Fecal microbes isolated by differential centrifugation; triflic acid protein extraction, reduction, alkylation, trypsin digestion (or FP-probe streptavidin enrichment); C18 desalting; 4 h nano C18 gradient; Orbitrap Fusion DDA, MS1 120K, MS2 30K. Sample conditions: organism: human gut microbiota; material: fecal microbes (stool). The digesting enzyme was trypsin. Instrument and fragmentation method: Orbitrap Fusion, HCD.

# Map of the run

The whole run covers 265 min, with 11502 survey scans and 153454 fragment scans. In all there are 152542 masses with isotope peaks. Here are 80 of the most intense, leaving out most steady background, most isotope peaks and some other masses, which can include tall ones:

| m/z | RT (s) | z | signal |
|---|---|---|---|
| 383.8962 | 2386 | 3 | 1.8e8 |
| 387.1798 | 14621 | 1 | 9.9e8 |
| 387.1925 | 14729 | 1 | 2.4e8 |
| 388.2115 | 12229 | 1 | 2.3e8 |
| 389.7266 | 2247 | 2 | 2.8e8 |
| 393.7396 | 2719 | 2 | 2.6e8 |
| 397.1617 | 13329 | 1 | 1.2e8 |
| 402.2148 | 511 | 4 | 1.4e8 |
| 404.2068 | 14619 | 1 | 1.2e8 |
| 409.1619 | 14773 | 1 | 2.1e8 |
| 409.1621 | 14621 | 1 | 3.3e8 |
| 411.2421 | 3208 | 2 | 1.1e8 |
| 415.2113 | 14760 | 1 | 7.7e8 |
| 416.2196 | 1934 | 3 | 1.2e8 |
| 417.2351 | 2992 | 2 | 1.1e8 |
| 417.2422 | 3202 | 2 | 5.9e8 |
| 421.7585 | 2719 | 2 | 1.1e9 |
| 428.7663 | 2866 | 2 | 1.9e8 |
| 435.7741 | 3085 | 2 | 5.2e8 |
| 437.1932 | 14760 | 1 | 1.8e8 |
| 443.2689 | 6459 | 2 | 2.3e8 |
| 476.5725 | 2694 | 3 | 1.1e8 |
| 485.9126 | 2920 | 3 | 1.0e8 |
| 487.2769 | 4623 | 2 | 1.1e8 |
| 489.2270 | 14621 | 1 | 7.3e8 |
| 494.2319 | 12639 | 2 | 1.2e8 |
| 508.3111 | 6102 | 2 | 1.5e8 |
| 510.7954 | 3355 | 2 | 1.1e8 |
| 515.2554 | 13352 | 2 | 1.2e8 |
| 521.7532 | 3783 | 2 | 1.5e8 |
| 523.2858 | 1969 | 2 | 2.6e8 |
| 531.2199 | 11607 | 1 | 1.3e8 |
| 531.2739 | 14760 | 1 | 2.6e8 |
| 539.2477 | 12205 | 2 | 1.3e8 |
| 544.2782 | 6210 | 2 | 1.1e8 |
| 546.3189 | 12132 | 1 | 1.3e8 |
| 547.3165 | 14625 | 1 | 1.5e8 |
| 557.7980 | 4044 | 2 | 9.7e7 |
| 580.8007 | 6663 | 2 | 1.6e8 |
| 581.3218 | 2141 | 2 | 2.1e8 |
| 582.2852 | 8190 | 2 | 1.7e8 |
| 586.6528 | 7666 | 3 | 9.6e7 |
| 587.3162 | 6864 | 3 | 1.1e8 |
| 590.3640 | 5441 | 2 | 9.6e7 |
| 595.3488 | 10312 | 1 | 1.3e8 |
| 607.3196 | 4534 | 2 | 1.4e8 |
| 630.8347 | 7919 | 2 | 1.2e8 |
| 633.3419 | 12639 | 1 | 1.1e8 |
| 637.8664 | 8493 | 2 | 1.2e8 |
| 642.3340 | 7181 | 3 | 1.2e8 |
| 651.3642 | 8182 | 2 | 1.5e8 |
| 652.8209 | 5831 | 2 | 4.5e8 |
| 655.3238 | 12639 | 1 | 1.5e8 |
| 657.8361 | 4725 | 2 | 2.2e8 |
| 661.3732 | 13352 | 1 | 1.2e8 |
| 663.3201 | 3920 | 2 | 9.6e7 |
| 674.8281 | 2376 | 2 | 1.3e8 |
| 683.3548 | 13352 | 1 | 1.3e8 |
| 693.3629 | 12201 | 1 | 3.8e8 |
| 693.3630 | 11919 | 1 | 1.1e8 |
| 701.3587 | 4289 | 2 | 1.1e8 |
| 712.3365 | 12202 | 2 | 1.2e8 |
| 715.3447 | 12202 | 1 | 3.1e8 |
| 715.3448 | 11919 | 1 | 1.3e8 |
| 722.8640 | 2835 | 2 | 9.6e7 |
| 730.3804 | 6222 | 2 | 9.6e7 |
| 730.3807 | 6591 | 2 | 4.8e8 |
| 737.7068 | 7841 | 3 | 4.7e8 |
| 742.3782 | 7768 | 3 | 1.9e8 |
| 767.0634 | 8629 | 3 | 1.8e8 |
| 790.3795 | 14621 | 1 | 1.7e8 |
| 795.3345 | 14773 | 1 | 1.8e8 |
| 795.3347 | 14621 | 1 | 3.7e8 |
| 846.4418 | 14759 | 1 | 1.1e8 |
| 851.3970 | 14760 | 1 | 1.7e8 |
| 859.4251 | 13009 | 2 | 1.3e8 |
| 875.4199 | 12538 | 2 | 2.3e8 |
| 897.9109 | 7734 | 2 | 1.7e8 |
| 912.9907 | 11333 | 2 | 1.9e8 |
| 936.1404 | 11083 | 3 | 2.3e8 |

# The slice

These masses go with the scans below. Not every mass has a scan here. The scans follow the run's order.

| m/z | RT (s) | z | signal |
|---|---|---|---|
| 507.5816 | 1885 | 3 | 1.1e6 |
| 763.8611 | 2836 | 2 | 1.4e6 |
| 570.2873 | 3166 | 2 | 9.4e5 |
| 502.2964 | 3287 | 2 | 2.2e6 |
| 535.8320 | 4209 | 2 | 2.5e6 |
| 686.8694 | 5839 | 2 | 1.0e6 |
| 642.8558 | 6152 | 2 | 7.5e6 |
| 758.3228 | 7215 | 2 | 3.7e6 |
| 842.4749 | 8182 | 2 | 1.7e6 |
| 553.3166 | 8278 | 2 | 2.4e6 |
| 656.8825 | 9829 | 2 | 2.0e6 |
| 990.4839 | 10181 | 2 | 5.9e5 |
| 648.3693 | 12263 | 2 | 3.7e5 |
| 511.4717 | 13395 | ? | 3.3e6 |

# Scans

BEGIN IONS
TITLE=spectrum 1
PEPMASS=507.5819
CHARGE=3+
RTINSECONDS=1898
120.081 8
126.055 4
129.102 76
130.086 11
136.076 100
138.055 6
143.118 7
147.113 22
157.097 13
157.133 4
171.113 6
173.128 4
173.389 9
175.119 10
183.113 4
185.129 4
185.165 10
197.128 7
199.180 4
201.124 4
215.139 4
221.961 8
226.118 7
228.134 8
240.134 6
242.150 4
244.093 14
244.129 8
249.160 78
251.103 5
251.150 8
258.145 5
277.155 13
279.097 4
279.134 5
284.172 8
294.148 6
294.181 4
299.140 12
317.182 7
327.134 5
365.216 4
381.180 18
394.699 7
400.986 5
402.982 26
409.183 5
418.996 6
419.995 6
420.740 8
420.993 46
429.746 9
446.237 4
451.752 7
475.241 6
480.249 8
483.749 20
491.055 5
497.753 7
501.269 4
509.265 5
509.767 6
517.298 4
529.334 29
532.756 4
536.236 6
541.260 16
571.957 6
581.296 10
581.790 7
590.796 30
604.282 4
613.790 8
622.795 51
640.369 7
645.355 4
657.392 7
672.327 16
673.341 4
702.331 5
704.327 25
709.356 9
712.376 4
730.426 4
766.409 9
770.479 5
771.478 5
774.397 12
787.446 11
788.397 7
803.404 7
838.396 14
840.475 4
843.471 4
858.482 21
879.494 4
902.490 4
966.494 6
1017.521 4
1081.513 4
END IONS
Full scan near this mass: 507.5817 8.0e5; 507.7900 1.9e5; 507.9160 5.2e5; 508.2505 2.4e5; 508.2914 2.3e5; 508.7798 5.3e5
Peaks accounted for: 129.10 [y1-H2O], 130.09 [y1-NH3], 136.08 [imm Y], 147.11 [y1], 249.16 [a2], 277.16 [b2], 294.15 [y2], 317.18 [y3-CH4SO], 381.18 [y3], 451.75 [y8-CH4SO 2+], 475.24 [y8-NH3 2+], 480.25 [y4], 483.75 [y8 2+], 509.27 [y9-CH4SO 2+], 509.77 [y9-CH4SO 2+ isotope], 517.30 [y5-CH4SO], 532.76 [y9-NH3 2+], 536.24 [int. YDKE], 541.26 [y9 2+], 581.30 [y5], 590.80 [y10-CH4SO 2+], 613.79 [y10-H2O 2+], 622.80 [y10 2+], 645.36 [y6-CH4SO], 672.33 [y11-CH4SO 2+], 704.33 [y11 2+], 709.36 [y6], 774.40 [y7-CH4SO], 838.40 [y7], 902.49 [y8-CH4SO], 966.49 [y8], 1017.52 [y9-CH4SO], 1081.51 [y9]
Proposed sequence: LYYDKEQTVSM(+15.99)K (very high)

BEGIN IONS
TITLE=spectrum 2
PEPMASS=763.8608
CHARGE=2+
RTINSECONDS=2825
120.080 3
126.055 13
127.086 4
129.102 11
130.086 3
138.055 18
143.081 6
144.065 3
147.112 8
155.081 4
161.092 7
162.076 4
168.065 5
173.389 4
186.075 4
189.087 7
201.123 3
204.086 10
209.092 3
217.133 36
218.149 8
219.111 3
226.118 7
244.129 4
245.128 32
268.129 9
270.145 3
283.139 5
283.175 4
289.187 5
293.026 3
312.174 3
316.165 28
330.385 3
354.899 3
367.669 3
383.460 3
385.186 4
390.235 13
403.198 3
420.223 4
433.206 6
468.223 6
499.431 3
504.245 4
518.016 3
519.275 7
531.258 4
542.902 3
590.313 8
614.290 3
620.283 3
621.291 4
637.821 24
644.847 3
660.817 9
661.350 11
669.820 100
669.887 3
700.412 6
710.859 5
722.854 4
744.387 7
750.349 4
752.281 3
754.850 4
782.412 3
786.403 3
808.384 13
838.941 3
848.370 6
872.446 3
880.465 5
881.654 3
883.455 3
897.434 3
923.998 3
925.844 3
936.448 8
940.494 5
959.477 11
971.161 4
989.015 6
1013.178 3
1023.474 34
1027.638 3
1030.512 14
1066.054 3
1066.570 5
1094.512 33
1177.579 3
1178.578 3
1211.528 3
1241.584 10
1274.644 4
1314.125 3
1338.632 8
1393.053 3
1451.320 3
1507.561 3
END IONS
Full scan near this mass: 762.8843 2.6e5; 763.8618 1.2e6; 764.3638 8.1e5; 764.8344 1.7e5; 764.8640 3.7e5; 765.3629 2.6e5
Peaks accounted for: 120.08 [imm F], 129.10 [y1-H2O], 130.09 [y1-NH3], 143.08 [int. AA], 147.11 [y1], 161.09 [a2], 189.09 [b2], 201.12 [y2-NH3], 217.13 [int. PF-CO], 218.15 [y2], 219.11 [int. FA], 226.12 [int. TAA-H2O], 244.13 [int. TAA], 245.13 [int. PF], 268.13 [b3-H2O], 289.19 [y3], 316.17 [int. PFA], 390.24 [y4], 403.20 [int. PFAS], 433.21 [b4], 504.25 [b5], 519.28 [y5], 531.26 [int. PFASQ], 590.31 [y6], 621.29 [y12 2+], 637.82 [y13-CH4SO 2+], 660.82 [y13-H2O 2+], 661.35 [y7], 669.82 [y13 2+], 744.39 [y8-CH4SO], 754.85 [precursor-H2O 2+], 808.38 [y8], 872.45 [y9-CH4SO], 936.45 [y9], 959.48 [y10-CH4SO], 1023.47 [y10], 1030.51 [y11-CH4SO], 1094.51 [y11], 1177.58 [y12-CH4SO], 1178.58 [y12-CH4SO isotope], 1241.58 [y12], 1338.63 [y13]
Proposed sequence: STPFASQM(+15.99)AAETAAK (very high)

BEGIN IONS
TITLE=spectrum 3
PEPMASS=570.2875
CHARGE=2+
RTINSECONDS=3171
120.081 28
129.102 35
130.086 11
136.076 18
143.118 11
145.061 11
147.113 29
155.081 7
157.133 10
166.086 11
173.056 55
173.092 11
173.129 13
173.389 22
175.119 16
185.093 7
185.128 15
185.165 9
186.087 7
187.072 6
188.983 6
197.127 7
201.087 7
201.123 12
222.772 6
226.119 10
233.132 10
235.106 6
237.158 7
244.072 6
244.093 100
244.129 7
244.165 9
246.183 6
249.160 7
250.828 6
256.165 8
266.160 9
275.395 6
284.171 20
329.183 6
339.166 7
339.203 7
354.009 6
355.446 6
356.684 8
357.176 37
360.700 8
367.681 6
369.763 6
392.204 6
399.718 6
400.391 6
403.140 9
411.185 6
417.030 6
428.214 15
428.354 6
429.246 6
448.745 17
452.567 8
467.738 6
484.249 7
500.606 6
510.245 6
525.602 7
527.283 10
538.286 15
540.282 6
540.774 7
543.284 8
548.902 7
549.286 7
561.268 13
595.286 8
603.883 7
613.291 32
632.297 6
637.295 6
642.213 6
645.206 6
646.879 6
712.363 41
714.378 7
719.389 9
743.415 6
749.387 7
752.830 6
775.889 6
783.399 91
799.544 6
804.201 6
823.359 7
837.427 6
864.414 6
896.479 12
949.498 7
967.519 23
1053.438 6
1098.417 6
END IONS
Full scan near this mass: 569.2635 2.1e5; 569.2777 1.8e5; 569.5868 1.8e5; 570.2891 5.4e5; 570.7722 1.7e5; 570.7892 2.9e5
Peaks accounted for: 129.10 [y1-H2O], 130.09 [y1-NH3], 145.06 [a1], 147.11 [y1], 157.13 [int. AL-CO], 173.06 [b1], 173.09 [int. EA-CO], 185.13 [int. AL], 201.09 [int. EA], 244.09 [b2], 256.17 [int. ALA], 266.16 [y2-H2O], 284.17 [y2], 329.18 [a3], 339.17 [b3-H2O], 356.68 [y6 2+], 357.18 [b3], 392.20 [y7 2+], 428.21 [b4], 448.75 [y8 2+], 484.25 [y4], 527.28 [b5], 595.29 [y5-H2O], 613.29 [y5], 712.36 [y6], 783.40 [y7], 896.48 [y8], 949.50 [y9-H2O], 967.52 [y9]
Proposed sequence: (+43.01)-EALAVEEAHK (high)

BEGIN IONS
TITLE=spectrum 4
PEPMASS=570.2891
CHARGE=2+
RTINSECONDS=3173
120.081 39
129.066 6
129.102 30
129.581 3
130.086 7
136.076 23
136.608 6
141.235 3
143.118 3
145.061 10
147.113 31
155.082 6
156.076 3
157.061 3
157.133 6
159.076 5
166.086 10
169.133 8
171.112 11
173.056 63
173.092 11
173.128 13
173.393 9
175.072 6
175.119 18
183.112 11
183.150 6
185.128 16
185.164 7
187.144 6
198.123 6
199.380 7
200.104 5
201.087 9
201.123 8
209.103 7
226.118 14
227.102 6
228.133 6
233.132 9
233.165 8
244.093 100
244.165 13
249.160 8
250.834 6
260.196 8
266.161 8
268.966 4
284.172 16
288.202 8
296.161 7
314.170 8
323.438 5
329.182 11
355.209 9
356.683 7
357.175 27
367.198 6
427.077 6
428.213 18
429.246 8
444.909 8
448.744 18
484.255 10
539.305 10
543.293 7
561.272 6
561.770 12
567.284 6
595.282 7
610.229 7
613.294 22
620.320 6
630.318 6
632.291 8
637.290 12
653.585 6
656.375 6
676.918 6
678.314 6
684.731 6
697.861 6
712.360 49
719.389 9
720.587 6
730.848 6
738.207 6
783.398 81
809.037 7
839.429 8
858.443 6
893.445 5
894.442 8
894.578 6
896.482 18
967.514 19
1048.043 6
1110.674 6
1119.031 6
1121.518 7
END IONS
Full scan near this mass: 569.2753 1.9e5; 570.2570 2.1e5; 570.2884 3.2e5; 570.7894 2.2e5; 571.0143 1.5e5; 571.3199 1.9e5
The same precursor as scan 3 and at about the same time. Shared peaks include scan 3's y4, y5, y6, y6 2+, y7, y8, y8 2+ and y9.
Peaks accounted for: 129.10 [y1-H2O], 130.09 [y1-NH3], 143.12 [int. AV-CO], 145.06 [a1], 147.11 [y1], 157.13 [int. AL-CO], 171.11 [int. AV], 173.06 [b1], 173.09 [int. EA-CO], 185.13 [int. AL], 201.09 [int. EA], 209.10 [int. AH], 244.09 [b2], 266.16 [y2-H2O], 284.17 [y2], 329.18 [a3], 355.21 [y3], 356.68 [y6 2+], 357.18 [b3], 428.21 [b4], 448.74 [y8 2+], 484.26 [y4], 561.27 [precursor-H2O 2+], 561.77 [precursor-NH3 2+], 595.28 [y5-H2O], 613.29 [y5], 712.36 [y6], 783.40 [y7], 896.48 [y8], 967.51 [y9]
Proposed sequence: (+43.01)-EALAVEEAHK (high)

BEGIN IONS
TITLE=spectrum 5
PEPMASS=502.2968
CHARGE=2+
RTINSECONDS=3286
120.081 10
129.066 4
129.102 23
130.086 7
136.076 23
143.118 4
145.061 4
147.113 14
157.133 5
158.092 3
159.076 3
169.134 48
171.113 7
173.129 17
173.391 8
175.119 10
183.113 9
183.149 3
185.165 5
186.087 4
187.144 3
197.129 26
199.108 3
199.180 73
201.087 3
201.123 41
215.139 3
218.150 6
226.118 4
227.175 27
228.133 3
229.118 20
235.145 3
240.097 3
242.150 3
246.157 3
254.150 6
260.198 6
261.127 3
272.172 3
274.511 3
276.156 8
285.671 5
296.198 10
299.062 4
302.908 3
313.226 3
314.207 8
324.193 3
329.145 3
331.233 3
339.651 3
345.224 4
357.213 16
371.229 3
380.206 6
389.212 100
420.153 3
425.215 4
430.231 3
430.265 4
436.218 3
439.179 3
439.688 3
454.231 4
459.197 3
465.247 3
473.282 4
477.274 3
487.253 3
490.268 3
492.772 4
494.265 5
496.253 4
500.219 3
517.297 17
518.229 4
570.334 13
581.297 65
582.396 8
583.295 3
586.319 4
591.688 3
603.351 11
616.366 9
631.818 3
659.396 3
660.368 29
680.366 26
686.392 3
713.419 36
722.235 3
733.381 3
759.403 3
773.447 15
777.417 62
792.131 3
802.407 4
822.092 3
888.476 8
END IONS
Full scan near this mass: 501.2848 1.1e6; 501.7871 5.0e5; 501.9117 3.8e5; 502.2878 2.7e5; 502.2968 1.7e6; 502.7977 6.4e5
Peaks accounted for: 129.10 [y1-H2O], 130.09 [y1-NH3], 147.11 [y1], 199.18 [a2], 227.18 [b2], 260.20 [y2], 357.21 [y7-CH4SO 2+], 380.21 [y7-H2O 2+], 389.21 [y7 2+], 430.27 [y4-CH4SO], 494.27 [y4], 517.30 [y5-CH4SO], 518.23 [int. PVSSM(+15.99)], 581.30 [y5], 616.37 [y6-CH4SO], 680.37 [y6], 713.42 [y7-CH4SO], 759.40 [y7-H2O], 777.42 [y7]
Proposed sequence: ILPVSSM(+15.99)LK (very high)

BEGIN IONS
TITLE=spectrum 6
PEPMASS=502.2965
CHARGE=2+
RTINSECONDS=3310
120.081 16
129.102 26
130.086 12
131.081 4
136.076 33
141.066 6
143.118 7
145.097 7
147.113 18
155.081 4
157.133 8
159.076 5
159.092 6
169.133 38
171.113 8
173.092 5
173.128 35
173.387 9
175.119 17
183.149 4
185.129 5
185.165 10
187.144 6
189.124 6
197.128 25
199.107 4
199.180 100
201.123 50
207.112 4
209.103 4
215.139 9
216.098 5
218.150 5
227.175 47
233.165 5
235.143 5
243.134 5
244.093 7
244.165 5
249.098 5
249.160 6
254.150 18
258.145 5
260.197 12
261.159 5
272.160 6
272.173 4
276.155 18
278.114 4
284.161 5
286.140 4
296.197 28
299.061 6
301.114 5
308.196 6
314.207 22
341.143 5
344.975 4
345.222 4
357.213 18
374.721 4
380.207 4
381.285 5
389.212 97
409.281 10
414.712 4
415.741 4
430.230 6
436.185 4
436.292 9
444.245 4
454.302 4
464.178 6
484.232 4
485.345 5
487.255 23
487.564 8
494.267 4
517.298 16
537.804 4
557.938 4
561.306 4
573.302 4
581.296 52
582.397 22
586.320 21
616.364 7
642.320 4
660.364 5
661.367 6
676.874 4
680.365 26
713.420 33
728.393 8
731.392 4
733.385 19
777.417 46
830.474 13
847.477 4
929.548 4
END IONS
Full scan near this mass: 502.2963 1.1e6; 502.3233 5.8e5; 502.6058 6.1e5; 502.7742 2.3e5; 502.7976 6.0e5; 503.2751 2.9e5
The same precursor as scan 5 and at about the same time. Shared peaks include scan 5's b2, y1, y2, y4, y5, y6, y7 and y7 2+.
Peaks accounted for: 129.10 [y1-H2O], 130.09 [y1-NH3], 147.11 [y1], 199.18 [a2], 227.18 [b2], 260.20 [y2], 284.16 [int. PVS], 357.21 [y7-CH4SO 2+], 380.21 [y7-H2O 2+], 389.21 [y7 2+], 494.27 [y4], 517.30 [y5-CH4SO], 581.30 [y5], 616.36 [y6-CH4SO], 680.37 [y6], 713.42 [y7-CH4SO], 777.42 [y7]
Proposed sequence: ILPVSSM(+15.99)LK (very high)
Likely also present: LGDQYVTM(+15.99)PPLKK (3+, m/z 502.61): 171.11 [b2], 286.14 [b3], 485.35 [y4], 582.40 [y5], 929.55 [y8]

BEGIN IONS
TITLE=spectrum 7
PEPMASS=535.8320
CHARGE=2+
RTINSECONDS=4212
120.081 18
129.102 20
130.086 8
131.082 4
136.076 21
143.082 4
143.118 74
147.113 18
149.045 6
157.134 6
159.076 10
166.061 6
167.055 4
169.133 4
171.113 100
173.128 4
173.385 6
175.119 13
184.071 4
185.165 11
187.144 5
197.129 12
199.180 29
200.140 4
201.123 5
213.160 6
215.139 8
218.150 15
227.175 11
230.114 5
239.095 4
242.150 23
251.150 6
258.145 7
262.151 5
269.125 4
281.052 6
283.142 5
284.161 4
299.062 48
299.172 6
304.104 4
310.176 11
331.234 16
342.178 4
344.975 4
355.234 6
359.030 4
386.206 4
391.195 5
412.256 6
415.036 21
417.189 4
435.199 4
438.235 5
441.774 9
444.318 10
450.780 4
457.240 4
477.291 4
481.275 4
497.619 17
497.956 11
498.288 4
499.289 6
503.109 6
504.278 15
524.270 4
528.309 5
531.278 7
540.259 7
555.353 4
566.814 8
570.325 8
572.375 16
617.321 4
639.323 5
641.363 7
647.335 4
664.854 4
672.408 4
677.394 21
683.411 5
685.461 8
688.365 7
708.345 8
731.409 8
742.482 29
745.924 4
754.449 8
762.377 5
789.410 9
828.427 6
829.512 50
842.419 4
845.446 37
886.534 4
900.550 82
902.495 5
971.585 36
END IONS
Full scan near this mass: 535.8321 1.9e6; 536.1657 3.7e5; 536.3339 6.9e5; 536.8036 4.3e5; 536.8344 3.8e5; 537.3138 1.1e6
Peaks accounted for: 129.10 [y1-H2O], 130.09 [y1-NH3], 143.12 [a2], 147.11 [y1], 171.11 [b2], 299.17 [b3], 386.21 [b4], 441.77 [y8-H2O 2+], 450.78 [y8 2+], 477.29 [y9-H2O 2+], 481.28 [b5-H2O], 499.29 [b5], 555.35 [y5-NH3], 572.38 [y5], 685.46 [y6], 900.55 [y8], 971.59 [y9]
Proposed sequence: VAQSLKSPLK (low)

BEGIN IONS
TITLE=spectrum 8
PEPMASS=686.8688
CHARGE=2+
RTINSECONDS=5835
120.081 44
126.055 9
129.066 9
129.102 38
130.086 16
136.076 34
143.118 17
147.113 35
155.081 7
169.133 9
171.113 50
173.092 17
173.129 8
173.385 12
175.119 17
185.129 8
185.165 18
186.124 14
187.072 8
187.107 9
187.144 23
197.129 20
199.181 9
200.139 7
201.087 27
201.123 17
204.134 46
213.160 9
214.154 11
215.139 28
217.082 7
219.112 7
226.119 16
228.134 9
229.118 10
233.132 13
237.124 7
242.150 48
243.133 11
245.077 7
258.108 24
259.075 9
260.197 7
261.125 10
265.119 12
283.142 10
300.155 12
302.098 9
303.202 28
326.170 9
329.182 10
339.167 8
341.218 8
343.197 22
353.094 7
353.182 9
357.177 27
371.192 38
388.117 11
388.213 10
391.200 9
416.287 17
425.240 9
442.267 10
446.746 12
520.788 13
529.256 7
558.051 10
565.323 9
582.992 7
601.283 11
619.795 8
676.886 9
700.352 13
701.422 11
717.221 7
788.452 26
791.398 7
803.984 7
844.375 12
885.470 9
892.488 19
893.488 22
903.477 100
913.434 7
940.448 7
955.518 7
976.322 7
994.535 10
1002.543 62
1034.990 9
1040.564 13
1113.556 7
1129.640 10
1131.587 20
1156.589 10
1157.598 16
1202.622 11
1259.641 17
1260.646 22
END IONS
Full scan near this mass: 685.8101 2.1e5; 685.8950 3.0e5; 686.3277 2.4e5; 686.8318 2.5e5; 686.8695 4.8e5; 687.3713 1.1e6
Peaks accounted for: 129.10 [y1-H2O], 130.09 [y1-NH3], 143.12 [a2], 147.11 [y1], 171.11 [b2], 186.12 [y2-H2O], 187.11 [y2-NH3], 204.13 [y2], 214.15 [a3], 242.15 [b3], 258.11 [int. GAE], 300.16 [int. AEV], 303.20 [y3], 343.20 [a4], 353.18 [b4-H2O], 357.18 [int. GAEV], 371.19 [b4], 416.29 [y4], 701.42 [y7], 788.45 [y8], 844.38 [b9], 885.47 [y9-H2O], 903.48 [y9], 1002.54 [y10], 1131.59 [y11], 1202.62 [y12], 1259.64 [y13], 1260.65 [y13 isotope]
Proposed sequence: IGAEVDSGDILVGK (very high)

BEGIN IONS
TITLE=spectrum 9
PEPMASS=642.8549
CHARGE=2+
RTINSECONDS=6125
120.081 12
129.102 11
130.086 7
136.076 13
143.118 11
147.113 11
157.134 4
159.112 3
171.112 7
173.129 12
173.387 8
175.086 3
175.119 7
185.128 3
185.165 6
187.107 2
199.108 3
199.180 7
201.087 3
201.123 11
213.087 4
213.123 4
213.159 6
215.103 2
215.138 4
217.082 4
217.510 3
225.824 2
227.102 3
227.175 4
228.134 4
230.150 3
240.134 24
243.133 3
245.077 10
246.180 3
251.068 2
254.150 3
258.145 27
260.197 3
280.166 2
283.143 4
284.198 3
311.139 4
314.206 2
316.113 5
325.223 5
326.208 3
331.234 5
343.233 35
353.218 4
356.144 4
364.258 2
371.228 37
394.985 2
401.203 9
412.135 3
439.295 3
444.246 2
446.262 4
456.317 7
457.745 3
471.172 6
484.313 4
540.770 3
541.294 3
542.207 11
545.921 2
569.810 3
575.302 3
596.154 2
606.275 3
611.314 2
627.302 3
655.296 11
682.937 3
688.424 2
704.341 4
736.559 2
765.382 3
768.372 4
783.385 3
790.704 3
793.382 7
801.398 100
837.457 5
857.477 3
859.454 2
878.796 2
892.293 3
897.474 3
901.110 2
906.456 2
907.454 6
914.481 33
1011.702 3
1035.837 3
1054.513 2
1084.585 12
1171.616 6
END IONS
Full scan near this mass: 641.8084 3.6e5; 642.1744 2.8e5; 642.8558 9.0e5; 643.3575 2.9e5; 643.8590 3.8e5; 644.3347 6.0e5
Peaks accounted for: 129.10 [y1-H2O], 130.09 [y1-NH3], 143.12 [int. GI-CO], 147.11 [y1], 157.13 [int. AI-CO], 171.11 [int. GI], 173.13 [a2], 185.13 [int. AI], 199.11 [int. PE-CO], 199.18 [int. II-CO], 201.12 [b2], 217.08 [int. ED-CO], 227.10 [int. PE], 227.18 [int. II], 230.15 [a3], 240.13 [b3-H2O], 245.08 [int. ED], 258.15 [b3], 260.20 [y2], 284.20 [int. GII], 314.21 [y3-NH3], 316.11 [int. EDA], 331.23 [y3], 343.23 [a4], 353.22 [b4-H2O], 356.14 [int. PEE], 371.23 [b4], 401.20 [y7 2+], 446.26 [y4], 456.32 [a5], 457.75 [y8 2+], 471.17 [int. PEED], 484.31 [b5], 542.21 [int. PEEDA], 575.30 [y5], 655.30 [int. PEEDAI], 704.34 [y6], 783.39 [y7-H2O], 801.40 [y7], 914.48 [y8], 1084.59 [y10], 1171.62 [y11]
Proposed sequence: LSGIIPEEDAIK (very high)

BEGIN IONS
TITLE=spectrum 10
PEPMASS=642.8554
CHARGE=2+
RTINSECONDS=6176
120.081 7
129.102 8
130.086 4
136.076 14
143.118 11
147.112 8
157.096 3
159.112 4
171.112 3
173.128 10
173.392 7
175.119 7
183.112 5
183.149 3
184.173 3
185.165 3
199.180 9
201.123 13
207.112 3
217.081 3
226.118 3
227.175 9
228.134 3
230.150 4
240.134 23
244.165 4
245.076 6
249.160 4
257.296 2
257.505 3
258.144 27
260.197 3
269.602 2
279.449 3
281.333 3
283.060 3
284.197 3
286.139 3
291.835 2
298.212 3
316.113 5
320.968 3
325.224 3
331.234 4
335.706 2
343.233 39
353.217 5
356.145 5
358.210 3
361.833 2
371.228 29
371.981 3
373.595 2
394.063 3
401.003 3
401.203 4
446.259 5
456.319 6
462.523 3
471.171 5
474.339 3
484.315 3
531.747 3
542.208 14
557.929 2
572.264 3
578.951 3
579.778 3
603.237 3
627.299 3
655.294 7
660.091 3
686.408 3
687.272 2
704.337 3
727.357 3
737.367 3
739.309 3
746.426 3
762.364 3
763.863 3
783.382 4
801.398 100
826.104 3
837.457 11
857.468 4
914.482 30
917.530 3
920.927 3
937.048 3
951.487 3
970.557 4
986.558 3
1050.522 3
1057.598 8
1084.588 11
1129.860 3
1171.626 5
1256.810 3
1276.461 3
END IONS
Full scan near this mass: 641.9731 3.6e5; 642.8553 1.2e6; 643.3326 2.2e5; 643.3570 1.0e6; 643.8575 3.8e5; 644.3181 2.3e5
The same precursor as scan 9. Shared peaks include that scan's y2, y3, y4, y7, y7 2+, y8, y10 and y11.
Peaks accounted for: 129.10 [y1-H2O], 130.09 [y1-NH3], 143.12 [int. GI-CO], 147.11 [y1], 171.11 [int. GI], 173.13 [a2], 183.11 [b2-H2O], 199.18 [int. II-CO], 201.12 [b2], 217.08 [int. ED-CO], 227.18 [int. II], 230.15 [a3], 240.13 [b3-H2O], 245.08 [int. ED], 258.14 [b3], 260.20 [y2], 284.20 [int. GII], 316.11 [int. EDA], 331.23 [y3], 343.23 [a4], 353.22 [b4-H2O], 356.15 [int. PEE], 371.23 [b4], 401.20 [y7 2+], 446.26 [y4], 456.32 [a5], 471.17 [int. PEED], 484.32 [b5], 542.21 [int. PEEDA], 655.29 [int. PEEDAI], 783.38 [y7-H2O], 801.40 [y7], 914.48 [y8], 1084.59 [y10], 1171.63 [y11]
Proposed sequence: LSGIIPEEDAIK (very high)

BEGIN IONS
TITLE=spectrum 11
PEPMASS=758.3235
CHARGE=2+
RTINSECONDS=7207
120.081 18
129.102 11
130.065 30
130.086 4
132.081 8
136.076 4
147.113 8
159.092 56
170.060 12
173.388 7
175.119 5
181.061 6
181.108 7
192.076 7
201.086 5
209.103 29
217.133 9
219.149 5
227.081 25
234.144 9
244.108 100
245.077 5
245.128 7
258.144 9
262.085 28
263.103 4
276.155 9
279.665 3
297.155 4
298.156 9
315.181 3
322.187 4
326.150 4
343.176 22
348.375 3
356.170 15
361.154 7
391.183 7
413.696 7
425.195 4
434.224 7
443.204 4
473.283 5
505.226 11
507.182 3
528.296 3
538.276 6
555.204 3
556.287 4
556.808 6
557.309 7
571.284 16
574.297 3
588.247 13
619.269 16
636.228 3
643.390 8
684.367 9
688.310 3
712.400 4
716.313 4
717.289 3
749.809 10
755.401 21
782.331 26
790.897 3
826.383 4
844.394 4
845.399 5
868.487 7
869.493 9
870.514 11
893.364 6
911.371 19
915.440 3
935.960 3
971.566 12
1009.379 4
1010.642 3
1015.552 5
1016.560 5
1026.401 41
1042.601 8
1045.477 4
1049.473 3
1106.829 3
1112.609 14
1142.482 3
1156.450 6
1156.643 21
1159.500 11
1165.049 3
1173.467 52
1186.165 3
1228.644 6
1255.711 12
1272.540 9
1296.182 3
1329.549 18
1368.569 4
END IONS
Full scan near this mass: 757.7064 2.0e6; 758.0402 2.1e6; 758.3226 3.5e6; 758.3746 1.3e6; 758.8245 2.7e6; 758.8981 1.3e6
Peaks accounted for: 120.08 [imm F], 129.10 [y1-H2O], 130.09 [y1-NH3], 136.08 [imm Y], 147.11 [y1], 159.09 [imm W], 244.11 [b2], 245.08 [int. DE], 258.14 [y2-H2O], 263.10 [int. FD], 276.16 [y2], 315.18 [a3], 343.18 [b3], 391.18 [y3], 505.23 [y4], 507.18 [int. YNND], 555.20 [int. FDEY], 619.27 [y5], 749.81 [precursor-NH3 2+], 782.33 [y6], 893.36 [y7-H2O], 911.37 [y7], 1009.38 [y8-NH3], 1026.40 [y8], 1156.45 [y9-NH3], 1173.47 [y9], 1272.54 [y10], 1329.55 [y11]
Proposed sequence: WGVFDEYNNDEK (very high)
Likely also present: AHFSISNSAEDPFIAIHAESK (3+, m/z 757.71): 209.10 [b2], 234.14 [y2], 356.17 [b3], 434.22 [y4], 443.20 [b4], 556.29 [b5], 571.28 [y5], 684.37 [y6], 755.40 [y7], 844.39 [b8], 868.49 [y8], 1015.55 [y9], 1112.61 [y10], 1159.50 [b11]

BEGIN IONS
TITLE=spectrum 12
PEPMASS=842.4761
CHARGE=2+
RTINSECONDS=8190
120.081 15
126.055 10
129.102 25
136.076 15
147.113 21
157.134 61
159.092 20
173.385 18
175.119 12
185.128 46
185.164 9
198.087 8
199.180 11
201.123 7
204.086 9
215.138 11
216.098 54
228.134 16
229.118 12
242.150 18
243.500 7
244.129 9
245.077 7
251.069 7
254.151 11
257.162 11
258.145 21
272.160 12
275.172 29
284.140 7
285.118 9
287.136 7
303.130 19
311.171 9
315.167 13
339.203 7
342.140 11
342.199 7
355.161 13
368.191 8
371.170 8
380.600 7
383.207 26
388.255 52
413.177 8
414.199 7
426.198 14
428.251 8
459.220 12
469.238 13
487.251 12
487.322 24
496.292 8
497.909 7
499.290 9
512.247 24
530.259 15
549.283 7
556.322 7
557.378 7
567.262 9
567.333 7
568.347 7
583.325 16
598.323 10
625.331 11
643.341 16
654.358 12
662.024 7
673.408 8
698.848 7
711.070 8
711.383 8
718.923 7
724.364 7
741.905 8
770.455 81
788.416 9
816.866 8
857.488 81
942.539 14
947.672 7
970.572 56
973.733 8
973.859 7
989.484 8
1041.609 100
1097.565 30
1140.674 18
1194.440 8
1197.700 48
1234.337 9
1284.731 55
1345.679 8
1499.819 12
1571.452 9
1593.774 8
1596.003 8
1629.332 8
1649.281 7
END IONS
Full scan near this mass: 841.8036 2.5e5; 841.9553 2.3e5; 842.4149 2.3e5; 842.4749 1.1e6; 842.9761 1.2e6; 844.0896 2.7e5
Peaks accounted for: 129.10 [y1-H2O], 147.11 [y1], 157.13 [a2], 159.09 [imm W], 185.13 [b2], 198.09 [int. SQ-H2O], 201.12 [int. IS], 216.10 [int. SQ], 228.13 [int. GVA], 242.15 [int. IQ], 244.13 [int. SGV], 254.15 [b3-H2O], 257.16 [y2-H2O], 258.15 [y2-NH3], 272.16 [b3], 275.17 [y2], 284.14 [int. PW], 285.12 [int. SQS-H2O], 303.13 [int. SQS], 315.17 [int. SGVA], 371.17 [int. SPW], 383.21 [int. PWV], 388.26 [y3], 469.24 [b5-H2O], 487.25 [b5], 487.32 [y4], 496.29 [int. PWVI], 625.33 [b7-H2O], 643.34 [b7], 673.41 [y5], 741.91 [y14-NH3 2+], 770.46 [y6], 857.49 [y7], 970.57 [y8], 1041.61 [y9], 1140.67 [y10], 1197.70 [y11], 1284.73 [y12], 1499.82 [y14]
Proposed sequence: AISQSGVALSPWVIQK (very high)

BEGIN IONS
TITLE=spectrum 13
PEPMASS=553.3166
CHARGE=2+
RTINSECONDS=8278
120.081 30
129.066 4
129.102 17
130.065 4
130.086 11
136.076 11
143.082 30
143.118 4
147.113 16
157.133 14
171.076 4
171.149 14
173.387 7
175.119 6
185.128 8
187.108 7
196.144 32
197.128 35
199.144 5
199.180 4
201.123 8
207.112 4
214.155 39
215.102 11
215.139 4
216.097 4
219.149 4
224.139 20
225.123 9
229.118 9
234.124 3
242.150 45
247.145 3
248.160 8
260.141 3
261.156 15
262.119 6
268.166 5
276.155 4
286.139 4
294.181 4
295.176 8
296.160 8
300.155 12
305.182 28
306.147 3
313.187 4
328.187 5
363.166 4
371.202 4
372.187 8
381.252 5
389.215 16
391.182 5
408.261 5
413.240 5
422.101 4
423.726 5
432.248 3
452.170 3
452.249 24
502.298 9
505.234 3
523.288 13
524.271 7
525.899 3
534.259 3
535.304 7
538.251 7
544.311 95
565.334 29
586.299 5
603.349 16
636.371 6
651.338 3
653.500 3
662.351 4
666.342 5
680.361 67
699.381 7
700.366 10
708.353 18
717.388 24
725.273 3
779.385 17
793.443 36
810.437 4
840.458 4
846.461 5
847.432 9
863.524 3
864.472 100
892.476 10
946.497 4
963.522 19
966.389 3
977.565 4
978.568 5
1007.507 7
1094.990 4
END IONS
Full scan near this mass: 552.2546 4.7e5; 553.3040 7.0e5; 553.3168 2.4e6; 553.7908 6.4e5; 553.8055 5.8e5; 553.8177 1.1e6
Peaks accounted for: 120.08 [imm F], 129.10 [y1-H2O], 130.09 [y1-NH3], 147.11 [y1], 157.13 [int. LA-CO], 185.13 [int. LA], 201.12 [int. LD-CO], 214.16 [a2], 224.14 [b2-H2O], 225.12 [b2-NH3], 229.12 [int. LD], 242.15 [b2], 248.16 [y2], 295.18 [b3-H2O], 296.16 [b3-NH3], 300.16 [int. ALD], 305.18 [y3], 306.15 [int. FGT], 313.19 [b3], 408.26 [b4-H2O], 413.24 [int. LALD], 452.25 [y4], 523.29 [b5-H2O], 524.27 [b5-NH3], 544.31 [precursor-H2O 2+], 565.33 [y5], 636.37 [b6-H2O], 662.35 [y6-H2O], 680.36 [y6], 793.44 [y7], 840.46 [b8-H2O], 977.57 [y9]
Proposed sequence: QLALDLFGTK (very high)

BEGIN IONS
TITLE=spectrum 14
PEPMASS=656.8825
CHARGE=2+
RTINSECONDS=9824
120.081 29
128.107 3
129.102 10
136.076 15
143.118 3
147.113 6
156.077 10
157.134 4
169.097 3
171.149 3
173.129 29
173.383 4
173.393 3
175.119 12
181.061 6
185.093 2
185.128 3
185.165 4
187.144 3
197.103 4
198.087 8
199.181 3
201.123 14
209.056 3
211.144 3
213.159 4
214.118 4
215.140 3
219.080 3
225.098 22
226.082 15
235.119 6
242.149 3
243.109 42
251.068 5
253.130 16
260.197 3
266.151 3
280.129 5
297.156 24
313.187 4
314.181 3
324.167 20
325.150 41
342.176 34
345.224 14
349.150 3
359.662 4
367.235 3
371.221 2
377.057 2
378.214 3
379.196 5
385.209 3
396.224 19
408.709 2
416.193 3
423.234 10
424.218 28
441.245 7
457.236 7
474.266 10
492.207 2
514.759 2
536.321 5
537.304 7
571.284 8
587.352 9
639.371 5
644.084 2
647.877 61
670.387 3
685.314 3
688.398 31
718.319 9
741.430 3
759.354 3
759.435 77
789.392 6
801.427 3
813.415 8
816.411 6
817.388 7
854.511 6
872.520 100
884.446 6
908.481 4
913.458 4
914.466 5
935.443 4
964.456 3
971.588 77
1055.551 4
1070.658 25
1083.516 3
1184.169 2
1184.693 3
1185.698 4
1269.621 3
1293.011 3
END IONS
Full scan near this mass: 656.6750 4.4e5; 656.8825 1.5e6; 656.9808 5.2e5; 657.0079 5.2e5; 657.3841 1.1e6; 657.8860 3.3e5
Peaks accounted for: 157.13 [int. LA-CO], 175.12 [y1], 185.13 [int. LA], 185.17 [int. VL-CO], 187.14 [int. TI-CO], 213.16 [int. VL], 214.12 [int. NV], 215.14 [int. TI], 225.10 [b2-H2O], 226.08 [b2-NH3], 243.11 [b2], 313.19 [int. NVV], 314.18 [a3], 324.17 [b3-H2O], 325.15 [b3-NH3], 342.18 [b3], 345.22 [y3], 423.23 [b4-H2O], 424.22 [b4-NH3], 441.25 [b4], 457.24 [y4-NH3], 474.27 [y4], 536.32 [b5-H2O], 537.30 [b5-NH3], 587.35 [y5], 647.88 [precursor-H2O 2+], 670.39 [y6-H2O], 688.40 [y6], 741.43 [y7-H2O], 759.44 [y7], 854.51 [y8-H2O], 872.52 [y8], 971.59 [y9], 1070.66 [y10], 1184.69 [y11], 1185.70 [y11 isotope]
Proposed sequence: QNVVLATIEGLR (very high)

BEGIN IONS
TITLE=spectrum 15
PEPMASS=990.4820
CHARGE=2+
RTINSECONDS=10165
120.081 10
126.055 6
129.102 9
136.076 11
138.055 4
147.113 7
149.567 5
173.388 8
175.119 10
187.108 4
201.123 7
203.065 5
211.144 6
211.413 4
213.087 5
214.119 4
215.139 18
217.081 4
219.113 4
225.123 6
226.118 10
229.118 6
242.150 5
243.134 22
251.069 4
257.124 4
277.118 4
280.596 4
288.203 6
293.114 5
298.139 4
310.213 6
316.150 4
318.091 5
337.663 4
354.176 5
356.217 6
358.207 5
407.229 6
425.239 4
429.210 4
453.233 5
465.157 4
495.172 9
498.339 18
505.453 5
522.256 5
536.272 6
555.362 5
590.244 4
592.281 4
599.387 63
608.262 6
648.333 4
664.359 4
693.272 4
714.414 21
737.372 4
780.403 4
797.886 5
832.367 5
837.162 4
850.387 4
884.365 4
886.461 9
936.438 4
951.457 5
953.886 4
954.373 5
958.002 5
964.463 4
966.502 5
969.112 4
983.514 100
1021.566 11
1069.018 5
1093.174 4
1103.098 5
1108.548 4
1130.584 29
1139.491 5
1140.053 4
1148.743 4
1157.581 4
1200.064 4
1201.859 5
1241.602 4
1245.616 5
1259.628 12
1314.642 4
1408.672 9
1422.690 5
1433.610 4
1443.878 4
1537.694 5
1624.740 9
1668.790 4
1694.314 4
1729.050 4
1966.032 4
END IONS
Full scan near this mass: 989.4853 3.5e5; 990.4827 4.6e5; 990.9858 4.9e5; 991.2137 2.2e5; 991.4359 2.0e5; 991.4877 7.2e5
Peaks accounted for: 120.08 [imm F], 136.08 [imm Y], 201.12 [a2], 211.14 [int. PI], 215.14 [int. LT], 217.08 [int. DT], 229.12 [b2], 288.20 [y2], 293.11 [int. EY], 310.21 [int. PIV], 425.24 [b4-H2O], 498.34 [y4], 599.39 [y5], 714.41 [y6], 832.37 [b7-H2O], 850.39 [b7], 886.46 [y8], 983.51 [y9], 1130.58 [y10], 1245.62 [y11], 1408.67 [y12]
Proposed sequence: DLLTEYDFPGDDTPIVR(+14.02) (low)

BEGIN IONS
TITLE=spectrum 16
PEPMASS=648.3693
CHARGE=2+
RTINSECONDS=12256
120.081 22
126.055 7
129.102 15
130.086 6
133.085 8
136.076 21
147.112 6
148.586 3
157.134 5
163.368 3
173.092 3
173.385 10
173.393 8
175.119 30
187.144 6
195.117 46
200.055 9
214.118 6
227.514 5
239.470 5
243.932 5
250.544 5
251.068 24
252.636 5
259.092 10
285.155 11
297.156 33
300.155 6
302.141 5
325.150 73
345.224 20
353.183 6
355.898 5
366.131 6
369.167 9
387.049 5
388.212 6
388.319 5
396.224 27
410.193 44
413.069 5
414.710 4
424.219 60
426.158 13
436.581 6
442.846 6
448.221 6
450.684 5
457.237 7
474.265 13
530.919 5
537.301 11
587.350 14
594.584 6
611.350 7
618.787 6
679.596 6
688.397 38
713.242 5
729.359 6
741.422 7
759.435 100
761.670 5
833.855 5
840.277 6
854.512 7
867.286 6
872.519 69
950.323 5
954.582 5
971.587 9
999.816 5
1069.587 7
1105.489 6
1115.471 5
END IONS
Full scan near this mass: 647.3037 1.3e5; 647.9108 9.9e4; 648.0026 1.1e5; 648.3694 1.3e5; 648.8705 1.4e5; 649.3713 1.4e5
Relative to scan 14, the neutral mass is about 17.03 Da lighter. The peaks in common include scan 14's y1, y3, y4, y5, y6, y7, y8 and y9. Moved by the same mass: that scan's b3 to 325.15, b4 to 424.22.
Peaks accounted for: 173.09 [int. AT], 175.12 [y1], 214.12 [int. NV], 297.16 [a3], 300.16 [int. IEG], 325.15 [b3], 345.22 [y3], 396.22 [a4], 424.22 [b4], 457.24 [y4-NH3], 474.27 [y4], 537.30 [b5], 587.35 [y5], 688.40 [y6], 741.42 [y7-H2O], 759.44 [y7], 854.51 [y8-H2O], 872.52 [y8], 971.59 [y9]
Proposed sequence: (-17.03)-QNVVLATIEGLR (very high)

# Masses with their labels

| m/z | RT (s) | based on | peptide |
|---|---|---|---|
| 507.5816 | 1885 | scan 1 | LYYDKEQTVSM(+15.99)K |
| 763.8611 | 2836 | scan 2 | STPFASQM(+15.99)AAETAAK |
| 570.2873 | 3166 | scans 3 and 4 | (+43.01)-EALAVEEAHK |
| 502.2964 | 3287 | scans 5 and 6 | ILPVSSM(+15.99)LK |
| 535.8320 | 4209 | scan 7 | VAQSLKSPLK (uncertain) |
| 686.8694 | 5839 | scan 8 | IGAEVDSGDILVGK |
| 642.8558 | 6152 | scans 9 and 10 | LSGIIPEEDAIK |
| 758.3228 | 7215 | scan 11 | WGVFDEYNNDEK |
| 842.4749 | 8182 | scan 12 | AISQSGVALSPWVIQK |
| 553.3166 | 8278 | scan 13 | QLALDLFGTK |
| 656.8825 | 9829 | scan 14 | QNVVLATIEGLR |
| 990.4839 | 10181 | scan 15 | DLLTEYDFPGDDTPIVR(+14.02) (only a guess) |
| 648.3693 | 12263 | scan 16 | (-17.03)-QNVVLATIEGLR |
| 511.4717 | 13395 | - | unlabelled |